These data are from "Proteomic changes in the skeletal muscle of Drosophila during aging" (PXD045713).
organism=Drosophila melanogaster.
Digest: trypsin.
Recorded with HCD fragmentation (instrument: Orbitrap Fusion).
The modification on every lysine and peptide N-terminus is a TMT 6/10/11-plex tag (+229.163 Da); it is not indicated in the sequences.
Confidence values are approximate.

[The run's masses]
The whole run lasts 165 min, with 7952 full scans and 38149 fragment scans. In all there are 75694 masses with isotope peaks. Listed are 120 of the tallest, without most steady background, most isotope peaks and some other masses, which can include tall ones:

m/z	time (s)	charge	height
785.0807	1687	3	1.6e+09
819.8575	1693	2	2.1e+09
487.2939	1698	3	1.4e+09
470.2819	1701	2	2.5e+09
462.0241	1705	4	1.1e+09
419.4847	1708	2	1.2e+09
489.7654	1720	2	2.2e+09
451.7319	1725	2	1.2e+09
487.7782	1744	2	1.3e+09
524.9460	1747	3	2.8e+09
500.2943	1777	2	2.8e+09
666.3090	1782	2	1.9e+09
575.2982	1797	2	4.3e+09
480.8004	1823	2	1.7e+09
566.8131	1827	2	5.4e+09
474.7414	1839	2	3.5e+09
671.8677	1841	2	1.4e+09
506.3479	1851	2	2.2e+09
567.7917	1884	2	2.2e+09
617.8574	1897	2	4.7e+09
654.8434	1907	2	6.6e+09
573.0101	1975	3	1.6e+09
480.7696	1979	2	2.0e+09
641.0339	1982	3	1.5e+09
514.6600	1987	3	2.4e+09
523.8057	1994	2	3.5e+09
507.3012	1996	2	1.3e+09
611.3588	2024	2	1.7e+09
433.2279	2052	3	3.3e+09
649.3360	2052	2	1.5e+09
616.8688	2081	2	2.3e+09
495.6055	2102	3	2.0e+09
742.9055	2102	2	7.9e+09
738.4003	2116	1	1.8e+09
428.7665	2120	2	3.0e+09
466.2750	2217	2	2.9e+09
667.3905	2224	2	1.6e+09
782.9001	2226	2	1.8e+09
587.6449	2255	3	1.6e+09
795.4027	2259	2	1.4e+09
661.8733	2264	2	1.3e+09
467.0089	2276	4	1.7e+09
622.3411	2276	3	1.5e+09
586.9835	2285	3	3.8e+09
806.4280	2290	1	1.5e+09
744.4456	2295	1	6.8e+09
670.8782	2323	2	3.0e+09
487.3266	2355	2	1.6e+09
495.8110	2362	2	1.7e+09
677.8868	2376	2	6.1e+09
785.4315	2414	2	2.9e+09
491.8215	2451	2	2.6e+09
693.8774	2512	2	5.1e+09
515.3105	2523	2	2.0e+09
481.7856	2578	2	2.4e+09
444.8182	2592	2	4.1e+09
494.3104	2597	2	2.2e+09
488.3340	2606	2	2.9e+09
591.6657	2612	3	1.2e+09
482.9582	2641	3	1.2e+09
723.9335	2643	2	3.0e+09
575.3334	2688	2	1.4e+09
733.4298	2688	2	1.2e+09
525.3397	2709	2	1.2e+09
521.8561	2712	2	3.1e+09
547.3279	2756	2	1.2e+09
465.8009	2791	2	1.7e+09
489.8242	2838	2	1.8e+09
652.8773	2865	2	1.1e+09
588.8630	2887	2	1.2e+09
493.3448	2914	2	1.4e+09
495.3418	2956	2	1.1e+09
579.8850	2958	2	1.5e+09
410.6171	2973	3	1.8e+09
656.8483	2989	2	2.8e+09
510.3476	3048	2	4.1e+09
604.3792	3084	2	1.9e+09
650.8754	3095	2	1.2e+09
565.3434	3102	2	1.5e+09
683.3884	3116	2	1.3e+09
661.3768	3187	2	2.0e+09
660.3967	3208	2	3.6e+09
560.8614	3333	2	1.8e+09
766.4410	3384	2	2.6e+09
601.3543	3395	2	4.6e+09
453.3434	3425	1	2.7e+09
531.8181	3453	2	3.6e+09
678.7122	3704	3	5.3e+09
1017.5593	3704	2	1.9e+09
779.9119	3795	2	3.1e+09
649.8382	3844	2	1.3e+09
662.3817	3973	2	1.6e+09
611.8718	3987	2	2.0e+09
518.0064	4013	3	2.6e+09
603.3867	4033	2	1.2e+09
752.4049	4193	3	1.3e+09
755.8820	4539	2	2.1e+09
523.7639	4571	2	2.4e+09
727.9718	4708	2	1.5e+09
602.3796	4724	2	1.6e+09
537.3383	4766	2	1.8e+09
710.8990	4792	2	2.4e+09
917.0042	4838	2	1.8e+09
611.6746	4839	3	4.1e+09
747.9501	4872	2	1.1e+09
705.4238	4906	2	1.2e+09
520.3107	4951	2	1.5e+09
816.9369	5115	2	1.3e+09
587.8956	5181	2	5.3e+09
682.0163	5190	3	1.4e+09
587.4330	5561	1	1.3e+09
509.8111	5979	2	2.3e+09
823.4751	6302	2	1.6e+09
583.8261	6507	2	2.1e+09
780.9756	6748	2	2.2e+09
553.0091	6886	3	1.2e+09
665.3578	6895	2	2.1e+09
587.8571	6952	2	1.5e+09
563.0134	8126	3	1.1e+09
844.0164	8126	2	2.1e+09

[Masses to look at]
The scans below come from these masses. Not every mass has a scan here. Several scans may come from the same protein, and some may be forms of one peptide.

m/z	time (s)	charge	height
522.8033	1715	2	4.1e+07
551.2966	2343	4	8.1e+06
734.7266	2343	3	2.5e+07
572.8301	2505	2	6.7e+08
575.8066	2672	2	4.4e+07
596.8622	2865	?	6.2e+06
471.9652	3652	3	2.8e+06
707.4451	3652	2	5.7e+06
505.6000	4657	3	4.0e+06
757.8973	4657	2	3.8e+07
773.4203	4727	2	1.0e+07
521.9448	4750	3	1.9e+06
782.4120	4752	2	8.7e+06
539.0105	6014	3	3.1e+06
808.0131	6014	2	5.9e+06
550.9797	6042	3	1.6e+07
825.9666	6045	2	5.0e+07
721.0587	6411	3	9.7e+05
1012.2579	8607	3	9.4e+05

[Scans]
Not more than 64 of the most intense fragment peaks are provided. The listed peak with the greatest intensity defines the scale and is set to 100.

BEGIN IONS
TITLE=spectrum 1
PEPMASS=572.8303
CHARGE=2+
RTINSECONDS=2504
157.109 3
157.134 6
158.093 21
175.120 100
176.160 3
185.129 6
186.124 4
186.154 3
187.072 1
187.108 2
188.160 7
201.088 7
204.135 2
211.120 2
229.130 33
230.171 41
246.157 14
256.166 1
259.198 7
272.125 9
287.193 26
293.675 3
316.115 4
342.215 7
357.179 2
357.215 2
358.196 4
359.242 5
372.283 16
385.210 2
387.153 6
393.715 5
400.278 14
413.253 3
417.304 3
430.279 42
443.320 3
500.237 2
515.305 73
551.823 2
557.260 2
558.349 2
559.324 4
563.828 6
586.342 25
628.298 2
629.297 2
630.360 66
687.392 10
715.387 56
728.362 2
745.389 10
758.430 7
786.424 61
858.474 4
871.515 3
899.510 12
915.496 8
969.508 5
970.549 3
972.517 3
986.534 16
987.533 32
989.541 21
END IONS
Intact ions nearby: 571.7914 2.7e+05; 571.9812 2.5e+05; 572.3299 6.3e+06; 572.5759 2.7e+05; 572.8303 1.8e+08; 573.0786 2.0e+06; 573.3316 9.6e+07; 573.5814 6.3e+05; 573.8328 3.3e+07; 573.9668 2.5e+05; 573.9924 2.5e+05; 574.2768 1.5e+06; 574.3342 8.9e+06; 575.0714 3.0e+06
Best hit: GIDAEAIAR (99%)
From: 5-formyltetrahydrofolate cyclo-ligase (CG34424-RA, H9XQB1)
Fragment ions: y1-H2O at 157.109, internal AI-CO at 157.134, y1-NH3 at 158.093, y1 at 175.120, internal AI at 185.129, internal DA at 187.072, internal AE at 201.088, y2-NH3 at 229.130, cleaved tag at 230.171, y2 at 246.157, internal AIA at 256.166, a1 at 259.198, internal AEA at 272.125, b1 at 287.193, internal DAE at 316.115, y3-NH3 at 342.215, y3 at 359.242, a2 at 372.283, internal AEAI at 385.210, internal DAEA at 387.153, b2 at 400.278, y4-NH3 at 413.253, y4 at 430.279, b3 at 515.305, a4 at 558.349, y5 at 559.324, prec-H2O++ at 563.828, b4 at 586.342, y6 at 630.360, a5 at 687.392, b5 at 715.387, y7-NH3 at 728.362, y7 at 745.389, a6 at 758.430, b6 at 786.424, y8 at 858.474, a7 at 871.515, b7 at 899.510, b8 at 970.549

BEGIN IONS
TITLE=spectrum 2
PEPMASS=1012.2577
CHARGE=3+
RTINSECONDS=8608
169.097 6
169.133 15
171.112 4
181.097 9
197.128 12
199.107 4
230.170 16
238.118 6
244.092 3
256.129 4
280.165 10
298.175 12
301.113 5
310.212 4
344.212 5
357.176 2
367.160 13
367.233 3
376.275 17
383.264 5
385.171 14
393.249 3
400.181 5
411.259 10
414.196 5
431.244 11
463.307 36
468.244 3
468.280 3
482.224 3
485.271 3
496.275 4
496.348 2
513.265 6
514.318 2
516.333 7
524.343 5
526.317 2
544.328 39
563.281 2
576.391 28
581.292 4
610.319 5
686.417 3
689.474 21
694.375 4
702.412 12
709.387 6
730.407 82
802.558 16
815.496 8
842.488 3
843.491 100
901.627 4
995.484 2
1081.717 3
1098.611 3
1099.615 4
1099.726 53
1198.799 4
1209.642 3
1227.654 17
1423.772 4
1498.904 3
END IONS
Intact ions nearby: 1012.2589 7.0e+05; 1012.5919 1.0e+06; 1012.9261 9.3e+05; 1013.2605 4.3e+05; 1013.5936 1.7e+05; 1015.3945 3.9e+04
Best hit: NSLWIPASEPVLGENVPTVLLLSK (99%)
From: FXNA-like protease (Dmel\CG11961, Q4U2G8)
Fragment ions: internal PA at 169.097, internal PV-CO at 169.133, internal LG at 171.112, internal PT-H2O at 181.097, internal PV at 197.128, internal PT at 199.107, cleaved tag at 230.170, internal PAS-H2O at 238.118, internal EN at 244.092, internal PAS at 256.129, internal VPT-H2O at 280.165, internal VPT at 298.175, internal GEN at 301.113, internal PVL at 310.212, b1 at 344.212, internal PVLG at 367.233, y1 at 376.275, internal PASE at 385.171, internal GENV at 400.181, internal PTVL at 411.259, internal LGEN at 414.196, b2 at 431.244, y2 at 463.307, internal PASEP at 482.224, internal PVLGE at 496.275, a3 at 516.333, internal PTVLL at 524.343, b3-H2O at 526.317, b3 at 544.328, y3 at 576.391, internal PASEPV at 581.292, internal PVLGEN at 610.319, y4 at 689.474, a4 at 702.412, b4 at 730.407, y5 at 802.558, a5 at 815.496, b5 at 843.491, y6 at 901.627, y8-H2O at 1081.717, b8 at 1098.611, b8 13C at 1099.615, y8 at 1099.726, y9 at 1198.799, b9-H2O at 1209.642, b9 at 1227.654, b11 at 1423.772, y12 at 1498.904

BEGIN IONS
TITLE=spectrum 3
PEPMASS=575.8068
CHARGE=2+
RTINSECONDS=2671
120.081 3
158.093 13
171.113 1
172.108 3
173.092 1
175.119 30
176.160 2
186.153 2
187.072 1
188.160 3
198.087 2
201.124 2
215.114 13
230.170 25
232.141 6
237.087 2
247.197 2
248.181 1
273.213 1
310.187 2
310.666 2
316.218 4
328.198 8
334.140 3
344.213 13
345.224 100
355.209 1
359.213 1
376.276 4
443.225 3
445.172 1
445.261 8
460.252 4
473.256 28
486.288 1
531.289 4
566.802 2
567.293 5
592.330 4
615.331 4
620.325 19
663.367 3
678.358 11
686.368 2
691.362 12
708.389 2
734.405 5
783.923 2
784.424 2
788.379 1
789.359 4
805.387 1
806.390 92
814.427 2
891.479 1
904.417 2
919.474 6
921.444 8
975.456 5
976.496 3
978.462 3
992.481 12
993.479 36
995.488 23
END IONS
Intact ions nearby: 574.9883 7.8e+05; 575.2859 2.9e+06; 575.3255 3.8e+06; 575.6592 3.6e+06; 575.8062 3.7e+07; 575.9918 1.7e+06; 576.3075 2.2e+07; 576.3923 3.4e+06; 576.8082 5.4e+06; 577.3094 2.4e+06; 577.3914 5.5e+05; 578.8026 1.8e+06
Best hit: NEFADLGR (99%)
From: GH21475p (Spn77Bc, Q9VPH9)
Fragment ions: immonium F at 120.081, y1-NH3 at 158.093, internal LG at 171.113, y1 at 175.119, internal AD at 187.072, y2-NH3 at 215.114, cleaved tag at 230.170, y2 at 232.141, a1 at 316.218, y3-NH3 at 328.198, internal FAD at 334.140, b1 at 344.213, y3 at 345.224, y4-NH3 at 443.225, a2 at 445.261, y4 at 460.252, b2 at 473.256, y5 at 531.289, prec-H2O++ at 566.802, prec-NH3++ at 567.293, a3 at 592.330, b3 at 620.325, a4 at 663.367, y6 at 678.358, b4 at 691.362, b5-H2O at 788.379, b5-NH3 at 789.359, b5 at 806.390, a6 at 891.479, b6 at 919.474, b7 at 976.496

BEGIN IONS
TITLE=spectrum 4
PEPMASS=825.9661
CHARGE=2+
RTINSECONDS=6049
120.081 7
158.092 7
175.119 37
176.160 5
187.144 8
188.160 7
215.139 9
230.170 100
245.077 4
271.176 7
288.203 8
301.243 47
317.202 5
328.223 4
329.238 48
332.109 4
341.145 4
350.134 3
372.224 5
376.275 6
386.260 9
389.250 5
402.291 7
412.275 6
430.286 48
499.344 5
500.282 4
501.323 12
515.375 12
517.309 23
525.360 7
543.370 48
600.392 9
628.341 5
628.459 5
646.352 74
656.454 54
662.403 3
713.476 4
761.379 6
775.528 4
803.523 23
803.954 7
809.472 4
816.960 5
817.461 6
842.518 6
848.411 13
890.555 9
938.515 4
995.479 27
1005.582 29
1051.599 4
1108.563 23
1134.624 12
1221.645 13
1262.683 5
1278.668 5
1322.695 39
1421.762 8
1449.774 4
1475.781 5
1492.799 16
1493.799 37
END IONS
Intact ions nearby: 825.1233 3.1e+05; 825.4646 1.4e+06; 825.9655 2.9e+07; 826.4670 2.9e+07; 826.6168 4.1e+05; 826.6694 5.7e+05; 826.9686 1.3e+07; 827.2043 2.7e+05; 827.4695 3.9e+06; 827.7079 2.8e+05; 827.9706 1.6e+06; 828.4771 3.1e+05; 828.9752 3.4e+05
Best hit: VTLLFSDEQTLR (99%)
From: Cellular repressor of E1A-stimulated genes CREG (CREG, O76804)
Fragment ions: immonium F at 120.081, y1-NH3 at 158.092, y1 at 175.119, internal TL-CO at 187.144, internal TL at 215.139, cleaved tag at 230.170, internal DE at 245.077, y2-NH3 at 271.176, y2 at 288.203, a1 at 301.243, internal TLL at 328.223, b1 at 329.238, internal SDE at 332.109, internal FSD at 350.134, y3-NH3 at 372.224, y3 at 389.250, a2 at 402.291, b2-H2O at 412.275, b2 at 430.286, y4-NH3 at 500.282, a3 at 515.375, y4 at 517.309, b3-H2O at 525.360, b3 at 543.370, y5-H2O at 628.341, a4 at 628.459, y5 at 646.352, b4 at 656.454, y6 at 761.379, a5 at 775.528, b5 at 803.523, prec-H2O++ at 816.960, prec-NH3++ at 817.461, y7 at 848.411, b6 at 890.555, y8 at 995.479, b7 at 1005.582, y9 at 1108.563, b8 at 1134.624, y10 at 1221.645, b9 at 1262.683, y11 at 1322.695

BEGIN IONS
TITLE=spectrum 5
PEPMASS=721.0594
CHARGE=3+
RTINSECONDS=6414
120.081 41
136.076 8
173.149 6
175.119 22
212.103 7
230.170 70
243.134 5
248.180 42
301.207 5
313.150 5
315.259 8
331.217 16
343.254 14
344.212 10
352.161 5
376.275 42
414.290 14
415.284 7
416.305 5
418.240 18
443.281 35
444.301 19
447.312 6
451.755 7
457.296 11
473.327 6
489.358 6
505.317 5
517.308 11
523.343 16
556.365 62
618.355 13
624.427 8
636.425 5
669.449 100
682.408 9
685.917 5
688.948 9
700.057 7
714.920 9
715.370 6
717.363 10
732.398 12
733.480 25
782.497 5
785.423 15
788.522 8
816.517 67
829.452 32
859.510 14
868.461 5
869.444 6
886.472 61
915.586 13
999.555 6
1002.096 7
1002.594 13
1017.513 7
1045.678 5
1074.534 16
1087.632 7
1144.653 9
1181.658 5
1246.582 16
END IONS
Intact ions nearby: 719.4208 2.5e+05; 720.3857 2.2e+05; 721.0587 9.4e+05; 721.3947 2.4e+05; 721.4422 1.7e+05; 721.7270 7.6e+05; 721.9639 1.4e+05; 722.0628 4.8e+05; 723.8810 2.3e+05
Best hit: NVILFVGDGMGPNTVTAAR (99%)
From: alkaline phosphatase (CG16771, A8E6R0)
Fragment ions: immonium F at 120.081, y1 at 175.119, internal PN at 212.103, cleaved tag at 230.170, internal PNT at 313.150, b1 at 344.212, a2 at 415.284, y4 at 418.240, b2 at 443.281, y5 at 517.308, b3 at 556.365, y6 at 618.355, b4 at 669.449, y7 at 732.398, a5 at 788.522, b5 at 816.517, y8 at 829.452, y9-H2O at 868.461, y9-NH3 at 869.444, y9 at 886.472, b6 at 915.586, y10 at 1017.513, y11 at 1074.534, b8 at 1087.632, b9 at 1144.653, y13 at 1246.582

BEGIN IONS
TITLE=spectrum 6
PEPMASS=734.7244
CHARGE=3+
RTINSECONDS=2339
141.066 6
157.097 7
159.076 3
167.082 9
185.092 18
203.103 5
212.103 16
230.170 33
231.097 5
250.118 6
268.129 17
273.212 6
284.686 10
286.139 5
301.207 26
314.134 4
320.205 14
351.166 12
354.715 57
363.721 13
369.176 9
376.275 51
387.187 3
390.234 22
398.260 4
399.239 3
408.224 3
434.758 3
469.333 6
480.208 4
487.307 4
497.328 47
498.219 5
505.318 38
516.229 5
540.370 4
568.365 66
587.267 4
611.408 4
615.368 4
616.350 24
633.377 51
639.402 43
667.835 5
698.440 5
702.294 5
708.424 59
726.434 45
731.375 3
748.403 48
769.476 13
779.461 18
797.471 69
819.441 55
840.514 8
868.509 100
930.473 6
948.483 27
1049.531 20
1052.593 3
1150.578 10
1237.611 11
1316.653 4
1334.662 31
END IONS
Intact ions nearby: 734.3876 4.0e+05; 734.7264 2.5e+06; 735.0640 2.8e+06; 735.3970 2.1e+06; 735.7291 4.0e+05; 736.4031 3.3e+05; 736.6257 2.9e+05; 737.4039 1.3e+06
Best hit: APVAASAAPSTTEADQEK (99%)
From: Translation initiation factor eIF2B subunit delta (eIF2Bdelta, Q9W1Q8)
Fragment ions: internal AS-H2O at 141.066, internal PS-CO at 157.097, internal AS at 159.076, internal PS-H2O at 167.082, internal PS at 185.092, internal TT at 203.103, cleaved tag at 230.170, internal TE at 231.097, internal PST-H2O at 268.129, a1 at 273.212, internal PST at 286.139, b1 at 301.207, y1 at 376.275, internal PSTT at 387.187, b2 at 398.260, a3 at 469.333, y2-H2O at 487.307, b3 at 497.328, y2 at 505.318, internal PSTTE at 516.229, a4 at 540.370, b4 at 568.365, internal PSTTEA at 587.267, a5 at 611.408, y3-H2O at 615.368, y3-NH3 at 616.350, y3 at 633.377, b5 at 639.402, y10++ at 667.835, a6 at 698.440, b6-H2O at 708.424, b6 at 726.434, y4-NH3 at 731.375, y4 at 748.403, a7 at 769.476, b7-H2O at 779.461, b7 at 797.471, y5 at 819.441, a8 at 840.514, b8 at 868.509, y6-H2O at 930.473, y6 at 948.483, y7 at 1049.531, b10 at 1052.593, y8 at 1150.578, y9 at 1237.611, y10-H2O at 1316.653, y10 at 1334.662

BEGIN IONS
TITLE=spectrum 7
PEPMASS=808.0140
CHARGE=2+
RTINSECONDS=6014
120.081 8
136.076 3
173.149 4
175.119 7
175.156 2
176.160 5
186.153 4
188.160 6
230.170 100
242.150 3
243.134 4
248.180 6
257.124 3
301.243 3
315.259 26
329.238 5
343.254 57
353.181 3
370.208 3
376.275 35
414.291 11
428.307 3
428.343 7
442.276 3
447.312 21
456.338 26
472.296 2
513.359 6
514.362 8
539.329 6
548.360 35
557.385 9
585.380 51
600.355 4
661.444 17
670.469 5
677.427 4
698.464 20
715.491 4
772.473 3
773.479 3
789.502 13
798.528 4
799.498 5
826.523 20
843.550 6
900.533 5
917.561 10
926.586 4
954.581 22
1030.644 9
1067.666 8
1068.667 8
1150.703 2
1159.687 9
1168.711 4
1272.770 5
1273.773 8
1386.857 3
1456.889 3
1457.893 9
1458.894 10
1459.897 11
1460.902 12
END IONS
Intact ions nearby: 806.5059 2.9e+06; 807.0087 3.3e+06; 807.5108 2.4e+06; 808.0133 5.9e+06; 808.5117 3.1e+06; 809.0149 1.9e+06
Best hit: LIELQQITAK (99%)
From: ubiquitinyl hydrolase 1 (Otud6, Q8MRW3)
Fragment ions: cleaved tag at 230.170, internal LQ at 242.150, internal IE at 243.134, internal QQ at 257.124, a1 at 315.259, b1 at 343.254, internal LQQ at 370.208, y1 at 376.275, a2 at 428.343, y2 at 447.312, b2 at 456.338, y3 at 548.360, a3 at 557.385, b3 at 585.380, y4 at 661.444, a4 at 670.469, b4 at 698.464, y5-NH3 at 772.473, y5-NH3 13C at 773.479, y5 at 789.502, a5 at 798.528, prec-NH3++ at 799.498, b5 at 826.523, y6-NH3 at 900.533, y6 at 917.561, a6 at 926.586, b6 at 954.581, y7 at 1030.644, b7 at 1067.666, b7 13C at 1068.667, b8-H2O at 1150.703, y8 at 1159.687, b8 at 1168.711, y9 at 1272.770, y9 13C at 1273.773

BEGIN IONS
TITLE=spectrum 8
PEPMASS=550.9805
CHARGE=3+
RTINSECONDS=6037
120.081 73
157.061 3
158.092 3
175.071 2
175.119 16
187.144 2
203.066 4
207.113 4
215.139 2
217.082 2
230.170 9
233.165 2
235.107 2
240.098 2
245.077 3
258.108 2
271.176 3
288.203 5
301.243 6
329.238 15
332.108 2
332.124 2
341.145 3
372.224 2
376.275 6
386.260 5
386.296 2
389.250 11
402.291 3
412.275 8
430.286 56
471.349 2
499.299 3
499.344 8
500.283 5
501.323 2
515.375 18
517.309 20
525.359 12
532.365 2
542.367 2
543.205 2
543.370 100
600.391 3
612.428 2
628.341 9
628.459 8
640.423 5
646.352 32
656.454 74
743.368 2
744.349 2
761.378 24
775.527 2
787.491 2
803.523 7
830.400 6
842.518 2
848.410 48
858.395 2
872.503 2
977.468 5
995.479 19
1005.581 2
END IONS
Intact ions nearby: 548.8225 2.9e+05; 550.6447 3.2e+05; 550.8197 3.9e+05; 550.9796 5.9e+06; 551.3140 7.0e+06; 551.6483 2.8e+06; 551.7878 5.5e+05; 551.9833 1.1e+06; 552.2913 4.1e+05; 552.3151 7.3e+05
The same neutral mass as scan 4, at another charge and at about the same time. Recurring here: that scan's y1, y2, y3, y4, y5, y6, y7 and y8.
Best hit: VTLLFSDEQTLR (99%)
From: Cellular repressor of E1A-stimulated genes CREG (CREG, O76804)
Fragment ions: immonium F at 120.081, y1-NH3 at 158.092, internal SD-CO at 175.071, y1 at 175.119, internal TL-CO at 187.144, internal SD at 203.066, internal FS-CO at 207.113, internal TL at 215.139, internal DE-CO at 217.082, cleaved tag at 230.170, internal FS at 235.107, internal EQ-H2O at 240.098, internal DE at 245.077, internal EQ at 258.108, y2-NH3 at 271.176, y2 at 288.203, a1 at 301.243, b1 at 329.238, internal SDE at 332.108, y3-NH3 at 372.224, y3 at 389.250, a2 at 402.291, b2-H2O at 412.275, b2 at 430.286, y4-H2O at 499.299, y4-NH3 at 500.283, a3 at 515.375, y4 at 517.309, b3-H2O at 525.359, b3 at 543.370, y5-H2O at 628.341, a4 at 628.459, y5 at 646.352, b4 at 656.454, y6-H2O at 743.368, y6-NH3 at 744.349, y6 at 761.378, a5 at 775.527, b5 at 803.523, y7-H2O at 830.400, y7 at 848.410, y8-H2O at 977.468, y8 at 995.479, b7 at 1005.581

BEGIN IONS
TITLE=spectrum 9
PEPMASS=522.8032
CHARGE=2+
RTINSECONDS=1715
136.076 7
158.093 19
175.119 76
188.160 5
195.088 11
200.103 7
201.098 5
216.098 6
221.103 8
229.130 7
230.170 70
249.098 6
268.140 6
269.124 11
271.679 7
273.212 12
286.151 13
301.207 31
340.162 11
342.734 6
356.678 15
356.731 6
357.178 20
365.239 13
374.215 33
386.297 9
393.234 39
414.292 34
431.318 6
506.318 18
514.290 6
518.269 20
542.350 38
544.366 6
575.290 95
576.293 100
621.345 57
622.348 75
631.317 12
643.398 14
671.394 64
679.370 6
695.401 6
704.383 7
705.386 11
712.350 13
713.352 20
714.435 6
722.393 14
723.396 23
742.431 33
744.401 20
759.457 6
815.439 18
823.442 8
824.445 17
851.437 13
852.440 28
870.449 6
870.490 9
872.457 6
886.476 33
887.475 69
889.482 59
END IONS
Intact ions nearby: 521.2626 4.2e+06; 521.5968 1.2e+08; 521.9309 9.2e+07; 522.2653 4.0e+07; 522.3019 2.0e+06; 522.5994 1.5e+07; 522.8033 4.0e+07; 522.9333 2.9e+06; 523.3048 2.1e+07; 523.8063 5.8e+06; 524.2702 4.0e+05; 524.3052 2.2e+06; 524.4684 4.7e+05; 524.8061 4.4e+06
Best hit: AIQEAQR (99%)
From: Translation initiation factor eIF2B subunit delta (eIF2Bdelta, Q9W1Q8)
Fragment ions: y1-NH3 at 158.093, y1 at 175.119, cleaved tag at 230.170, a1 at 273.212, y2-NH3 at 286.151, b1 at 301.207, y3 at 374.215, a2 at 386.297, b2 at 414.292, prec-NH3++ at 514.290, b3 at 542.350, y5 at 631.317, a4 at 643.398, b4 at 671.394, a5 at 714.435, b5 at 742.431, y6 at 744.401, b6 at 870.490
Another precursor seems to contribute: YIDTEHGGSQAR, charge 3, m/z 521.60; its peaks: b2 at 506.318, y5 at 518.269, y6 at 575.290, b3 at 621.345, y7 at 712.350, b4 at 722.393, b5 at 851.437

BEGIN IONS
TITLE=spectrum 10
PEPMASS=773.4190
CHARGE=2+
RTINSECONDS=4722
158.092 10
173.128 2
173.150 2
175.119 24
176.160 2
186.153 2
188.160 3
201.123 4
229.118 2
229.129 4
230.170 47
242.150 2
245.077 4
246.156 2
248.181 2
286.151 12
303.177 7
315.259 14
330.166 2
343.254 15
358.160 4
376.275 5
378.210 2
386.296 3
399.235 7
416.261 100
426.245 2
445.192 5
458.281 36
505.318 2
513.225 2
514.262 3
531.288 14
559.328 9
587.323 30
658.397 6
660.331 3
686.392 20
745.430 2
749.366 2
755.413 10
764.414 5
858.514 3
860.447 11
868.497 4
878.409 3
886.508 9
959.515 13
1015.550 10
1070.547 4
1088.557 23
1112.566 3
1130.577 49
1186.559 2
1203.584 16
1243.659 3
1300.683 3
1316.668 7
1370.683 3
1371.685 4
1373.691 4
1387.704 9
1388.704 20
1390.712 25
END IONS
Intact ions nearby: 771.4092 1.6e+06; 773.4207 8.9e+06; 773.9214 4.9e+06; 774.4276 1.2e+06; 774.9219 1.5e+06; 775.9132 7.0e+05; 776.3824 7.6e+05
Best hit: LDEVSLEDIGAR (99%)
From: ubiquitinyl hydrolase 1 (Otud6, Q8MRW3)
Fragment ions: y1-NH3 at 158.092, internal SL-CO at 173.128, y1 at 175.119, internal SL at 201.123, internal EV at 229.118, y2-NH3 at 229.129, cleaved tag at 230.170, internal IGA at 242.150, internal DE at 245.077, y2 at 246.156, y3-NH3 at 286.151, y3 at 303.177, a1 at 315.259, internal SLE at 330.166, b1 at 343.254, internal LED at 358.160, y7-H2O++ at 378.210, y4-NH3 at 399.235, y4 at 416.261, internal SLED at 445.192, b2 at 458.281, y5-NH3 at 514.262, y5 at 531.288, a3 at 559.328, b3 at 587.323, a4 at 658.397, y6 at 660.331, b4 at 686.392, b5-H2O at 755.413, prec-H2O++ at 764.414, a6 at 858.514, y8 at 860.447, b6-H2O at 868.497, b6 at 886.508, y9 at 959.515, b7 at 1015.550, y10-H2O at 1070.547, y10 at 1088.557, b8-H2O at 1112.566, b8 at 1130.577, y11-NH3 at 1186.559, y11 at 1203.584, b9 at 1243.659, b10 at 1300.683

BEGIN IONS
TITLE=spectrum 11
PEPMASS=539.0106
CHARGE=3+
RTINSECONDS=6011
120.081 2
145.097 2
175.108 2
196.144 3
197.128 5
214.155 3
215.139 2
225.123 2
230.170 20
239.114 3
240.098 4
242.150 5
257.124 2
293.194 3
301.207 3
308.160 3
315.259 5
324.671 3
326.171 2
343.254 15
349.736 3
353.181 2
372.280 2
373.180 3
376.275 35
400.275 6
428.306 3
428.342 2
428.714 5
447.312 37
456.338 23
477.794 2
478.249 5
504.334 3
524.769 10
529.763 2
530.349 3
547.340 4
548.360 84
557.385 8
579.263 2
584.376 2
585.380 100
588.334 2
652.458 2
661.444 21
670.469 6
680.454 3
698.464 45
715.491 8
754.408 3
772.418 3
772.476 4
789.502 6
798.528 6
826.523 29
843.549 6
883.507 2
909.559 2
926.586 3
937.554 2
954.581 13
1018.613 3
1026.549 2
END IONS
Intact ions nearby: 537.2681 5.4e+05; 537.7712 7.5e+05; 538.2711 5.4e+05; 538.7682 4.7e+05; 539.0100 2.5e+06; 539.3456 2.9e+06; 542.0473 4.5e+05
The same neutral mass as scan 7, in a different charge state and at about the same time. Shared peaks include scan 7's b4, b5, b6, y1, y2, y3, y4 and y5.
Best hit: LIELQQITAK (99%)
From: ubiquitinyl hydrolase 1 (Otud6, Q8MRW3)
Fragment ions: internal IT-H2O at 197.128, internal LQ-CO at 214.155, internal IT at 215.139, cleaved tag at 230.170, internal LQ at 242.150, internal QQ at 257.124, a1 at 315.259, b1 at 343.254, y1 at 376.275, a2 at 428.342, y2 at 447.312, b2 at 456.338, y3-H2O at 530.349, y3 at 548.360, a3 at 557.385, b3 at 585.380, y4 at 661.444, a4 at 670.469, b4-H2O at 680.454, b4 at 698.464, y5-NH3 at 772.476, y5 at 789.502, a5 at 798.528, b5 at 826.523, a6 at 926.586, b6-NH3 at 937.554, b6 at 954.581

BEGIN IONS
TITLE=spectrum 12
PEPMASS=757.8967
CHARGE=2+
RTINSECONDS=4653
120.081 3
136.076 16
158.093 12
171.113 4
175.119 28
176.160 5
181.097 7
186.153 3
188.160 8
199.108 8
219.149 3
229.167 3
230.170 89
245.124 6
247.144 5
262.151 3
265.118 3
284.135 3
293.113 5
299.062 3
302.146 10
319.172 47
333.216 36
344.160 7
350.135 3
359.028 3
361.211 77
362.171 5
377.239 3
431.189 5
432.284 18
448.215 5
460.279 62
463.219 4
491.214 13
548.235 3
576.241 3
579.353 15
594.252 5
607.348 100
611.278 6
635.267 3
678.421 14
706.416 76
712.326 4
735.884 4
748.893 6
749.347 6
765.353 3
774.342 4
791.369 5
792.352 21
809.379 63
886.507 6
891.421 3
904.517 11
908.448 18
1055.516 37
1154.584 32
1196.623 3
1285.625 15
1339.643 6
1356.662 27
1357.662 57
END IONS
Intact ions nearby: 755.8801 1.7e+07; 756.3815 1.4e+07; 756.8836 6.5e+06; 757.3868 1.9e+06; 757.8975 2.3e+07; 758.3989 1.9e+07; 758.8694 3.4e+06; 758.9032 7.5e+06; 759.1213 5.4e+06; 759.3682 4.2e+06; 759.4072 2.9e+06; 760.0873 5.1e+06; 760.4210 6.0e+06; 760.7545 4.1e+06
Best hit: MVFVPTYEGSR (99%)
From: 5-formyltetrahydrofolate cyclo-ligase (CG34424-RA, H9XQB1)
Fragment ions: immonium F at 120.081, immonium Y at 136.076, y1-NH3 at 158.093, internal PT-CO at 171.113, y1 at 175.119, internal PT-H2O at 181.097, internal PT at 199.108, internal VF-CO at 219.149, cleaved tag at 230.170, y2-NH3 at 245.124, internal VF at 247.144, y2 at 262.151, internal TY at 265.118, internal YE at 293.113, y3-NH3 at 302.146, y3 at 319.172, a1 at 333.216, internal PTY-H2O at 344.160, internal YEG at 350.135, b1 at 361.211, internal PTY at 362.171, y4-NH3 at 431.189, a2 at 432.284, y4 at 448.215, b2 at 460.279, internal PTYE at 491.214, internal PTYEG at 548.235, a3 at 579.353, y5-NH3 at 594.252, b3 at 607.348, y5 at 611.278, internal PTYEGS at 635.267, a4 at 678.421, b4 at 706.416, y6 at 712.326, prec-H2O++ at 748.893, y7-H2O at 791.369, y7-NH3 at 792.352, y7 at 809.379, b6-H2O at 886.507, y8-NH3 at 891.421, b6 at 904.517, y8 at 908.448, y9 at 1055.516, y10 at 1154.584, b8 at 1196.623

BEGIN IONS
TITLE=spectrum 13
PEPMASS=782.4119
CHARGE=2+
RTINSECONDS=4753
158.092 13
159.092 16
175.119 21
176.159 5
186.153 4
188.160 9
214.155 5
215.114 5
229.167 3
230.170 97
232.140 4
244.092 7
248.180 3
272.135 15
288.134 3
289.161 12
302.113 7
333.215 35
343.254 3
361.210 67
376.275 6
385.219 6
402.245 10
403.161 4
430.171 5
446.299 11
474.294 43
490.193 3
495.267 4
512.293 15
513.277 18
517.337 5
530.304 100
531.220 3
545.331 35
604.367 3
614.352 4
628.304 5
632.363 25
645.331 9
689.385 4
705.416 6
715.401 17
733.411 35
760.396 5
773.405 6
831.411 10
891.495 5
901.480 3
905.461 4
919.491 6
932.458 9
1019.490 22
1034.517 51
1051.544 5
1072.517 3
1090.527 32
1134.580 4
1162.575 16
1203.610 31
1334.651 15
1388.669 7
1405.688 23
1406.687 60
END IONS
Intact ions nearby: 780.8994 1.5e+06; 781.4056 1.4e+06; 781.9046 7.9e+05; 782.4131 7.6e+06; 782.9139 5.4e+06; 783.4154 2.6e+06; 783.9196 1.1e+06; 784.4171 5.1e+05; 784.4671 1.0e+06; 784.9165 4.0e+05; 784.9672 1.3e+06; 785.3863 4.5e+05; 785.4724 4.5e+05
Best hit: MLASTWDQIGGR (99%)
From: Hsc70Cb, isoform G (Hsp110, M9MSL3)
Fragment ions: y1-NH3 at 158.092, immonium W at 159.092, y1 at 175.119, y2-NH3 at 215.114, cleaved tag at 230.170, y2 at 232.140, internal DQ at 244.092, y3-NH3 at 272.135, internal TW at 288.134, y3 at 289.161, internal WD at 302.113, a1 at 333.215, b1 at 361.210, y4-NH3 at 385.219, y4 at 402.245, internal TWD at 403.161, internal WDQ at 430.171, a2 at 446.299, b2 at 474.294, internal STWD at 490.193, y5-NH3 at 513.277, a3 at 517.337, y5 at 530.304, internal TWDQ at 531.220, b3 at 545.331, a4 at 604.367, b4-H2O at 614.352, y6-NH3 at 628.304, b4 at 632.363, y6 at 645.331, a5 at 705.416, b5-H2O at 715.401, b5 at 733.411, prec-H2O++ at 773.405, y7 at 831.411, a6 at 891.495, b6-H2O at 901.480, b6 at 919.491, y8 at 932.458, y9 at 1019.490, b7 at 1034.517, y10-H2O at 1072.517, y10 at 1090.527, a8 at 1134.580, b8 at 1162.575, y11 at 1203.610

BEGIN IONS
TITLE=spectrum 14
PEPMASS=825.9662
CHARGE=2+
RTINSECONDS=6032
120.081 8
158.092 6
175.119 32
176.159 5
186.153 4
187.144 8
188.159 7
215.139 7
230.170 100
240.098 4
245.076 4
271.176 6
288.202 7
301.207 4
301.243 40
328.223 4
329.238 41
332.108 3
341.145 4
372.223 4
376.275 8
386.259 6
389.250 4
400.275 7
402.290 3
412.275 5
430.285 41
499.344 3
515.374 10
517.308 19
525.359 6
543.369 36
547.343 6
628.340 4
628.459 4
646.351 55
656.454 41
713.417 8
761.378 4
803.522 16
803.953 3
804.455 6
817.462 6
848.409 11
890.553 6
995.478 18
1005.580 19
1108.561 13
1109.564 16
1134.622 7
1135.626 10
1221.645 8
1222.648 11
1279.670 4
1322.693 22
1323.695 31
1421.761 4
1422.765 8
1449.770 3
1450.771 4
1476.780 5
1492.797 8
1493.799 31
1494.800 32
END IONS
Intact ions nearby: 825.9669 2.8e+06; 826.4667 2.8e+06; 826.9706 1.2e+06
The same precursor as scan 4 and at about the same time. The peaks in common include scan 4's y4, y5, y6, y7, y8, y9, y10 and y11.
Best hit: VTLLFSDEQTLR (99%)
From: Cellular repressor of E1A-stimulated genes CREG (CREG, O76804)
Fragment ions: immonium F at 120.081, y1-NH3 at 158.092, y1 at 175.119, internal TL-CO at 187.144, internal TL at 215.139, cleaved tag at 230.170, internal DE at 245.076, y2-NH3 at 271.176, y2 at 288.202, a1 at 301.243, internal TLL at 328.223, b1 at 329.238, internal SDE at 332.108, y3-NH3 at 372.223, y3 at 389.250, a2 at 402.290, b2-H2O at 412.275, b2 at 430.285, a3 at 515.374, y4 at 517.308, b3-H2O at 525.359, b3 at 543.369, y5-H2O at 628.340, a4 at 628.459, y5 at 646.351, b4 at 656.454, y6 at 761.378, b5 at 803.522, y7 at 848.409, b6 at 890.553, y8 at 995.478, b7 at 1005.580, y9 at 1108.561, y9 13C at 1109.564, b8 at 1134.622, b8 13C at 1135.626, y10 at 1221.645, y10 13C at 1222.648, y11 at 1322.693, y11 13C at 1323.695

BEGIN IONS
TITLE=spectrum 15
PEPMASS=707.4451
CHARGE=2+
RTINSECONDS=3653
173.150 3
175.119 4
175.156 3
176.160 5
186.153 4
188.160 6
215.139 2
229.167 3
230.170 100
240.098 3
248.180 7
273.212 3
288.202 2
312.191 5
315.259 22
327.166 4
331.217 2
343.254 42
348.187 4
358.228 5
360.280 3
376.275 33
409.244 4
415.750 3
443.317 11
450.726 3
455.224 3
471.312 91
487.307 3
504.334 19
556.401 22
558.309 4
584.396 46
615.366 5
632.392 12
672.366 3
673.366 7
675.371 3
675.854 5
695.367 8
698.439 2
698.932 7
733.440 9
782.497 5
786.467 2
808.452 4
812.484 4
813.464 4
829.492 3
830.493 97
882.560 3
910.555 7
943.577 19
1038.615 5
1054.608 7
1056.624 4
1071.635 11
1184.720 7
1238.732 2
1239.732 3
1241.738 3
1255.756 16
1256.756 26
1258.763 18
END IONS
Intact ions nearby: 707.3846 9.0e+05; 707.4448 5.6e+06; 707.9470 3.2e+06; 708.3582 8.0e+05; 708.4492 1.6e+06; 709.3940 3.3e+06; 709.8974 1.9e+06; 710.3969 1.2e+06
Best hit: LQLPTQQK (99%)
From: Putative helicase Ski2 (tst, Q9BI21)
Fragment ions: cleaved tag at 230.170, internal LPT at 312.191, a1 at 315.259, internal PTQ at 327.166, b1 at 343.254, y1 at 376.275, y5++ at 415.750, a2 at 443.317, internal PTQQ at 455.224, b2 at 471.312, y2-NH3 at 487.307, y2 at 504.334, a3 at 556.401, b3 at 584.396, y3-NH3 at 615.366, y3 at 632.392, prec-H2O++ at 698.439, prec-NH3++ at 698.932, y4 at 733.440, b5 at 782.497, y5-H2O at 812.484, y5-NH3 at 813.464, y5 at 830.493, a6 at 882.560, b6 at 910.555, y6 at 943.577, b7 at 1038.615, y7-NH3 at 1054.608, y7 at 1071.635

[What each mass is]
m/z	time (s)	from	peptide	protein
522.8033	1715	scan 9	AIQEAQR	eIF2Bdelta
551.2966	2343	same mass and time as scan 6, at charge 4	APVAASAAPSTTEADQEK	eIF2Bdelta
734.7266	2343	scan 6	APVAASAAPSTTEADQEK	eIF2Bdelta
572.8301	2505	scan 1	GIDAEAIAR	5-formyltetrahydrofolate cyclo-ligase (H9XQB1)
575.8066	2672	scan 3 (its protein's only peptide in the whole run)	NEFADLGR	Spn77Bc (rests on one peptide)
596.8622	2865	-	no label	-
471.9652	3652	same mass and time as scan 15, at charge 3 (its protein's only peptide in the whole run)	LQLPTQQK	tst (rests on one peptide)
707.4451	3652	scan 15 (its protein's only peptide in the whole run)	LQLPTQQK	tst (rests on one peptide)
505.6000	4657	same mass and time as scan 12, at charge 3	MVFVPTYEGSR	5-formyltetrahydrofolate cyclo-ligase (H9XQB1)
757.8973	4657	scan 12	MVFVPTYEGSR	5-formyltetrahydrofolate cyclo-ligase (H9XQB1)
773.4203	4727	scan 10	LDEVSLEDIGAR	Otud6
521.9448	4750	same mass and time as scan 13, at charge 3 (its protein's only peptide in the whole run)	MLASTWDQIGGR	Hsp110 (rests on one peptide)
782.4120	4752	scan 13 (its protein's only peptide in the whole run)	MLASTWDQIGGR	Hsp110 (rests on one peptide)
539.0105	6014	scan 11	LIELQQITAK	Otud6
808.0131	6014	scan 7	LIELQQITAK	Otud6
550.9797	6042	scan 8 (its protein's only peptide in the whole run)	VTLLFSDEQTLR	CREG (rests on one peptide)
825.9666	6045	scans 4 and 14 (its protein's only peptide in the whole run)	VTLLFSDEQTLR	CREG (rests on one peptide)
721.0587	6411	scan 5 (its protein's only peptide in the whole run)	NVILFVGDGMGPNTVTAAR	alkaline phosphatase (A8E6R0) (rests on one peptide)
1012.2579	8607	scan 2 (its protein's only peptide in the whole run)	NSLWIPASEPVLGENVPTVLLLSK	FXNA-like protease (Q4U2G8) (rests on one peptide)

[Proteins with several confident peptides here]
- Scans 1 and 12: 2 peptides of 5-formyltetrahydrofolate cyclo-ligase (CG34424-RA, H9XQB1). These scans cover residues 42-50 and 96-106 of its 220 residues.
- Scans 6 and 9: 2 peptides of Translation initiation factor eIF2B subunit delta (eIF2Bdelta, Q9W1Q8). These scans cover residues 195-212 and 224-230 of its 626 residues.
- Scans 7, 10 and 11: 2 peptides of ubiquitinyl hydrolase 1 (Otud6, Q8MRW3). These scans cover residues 15-26 and 157-166 of its 312 residues.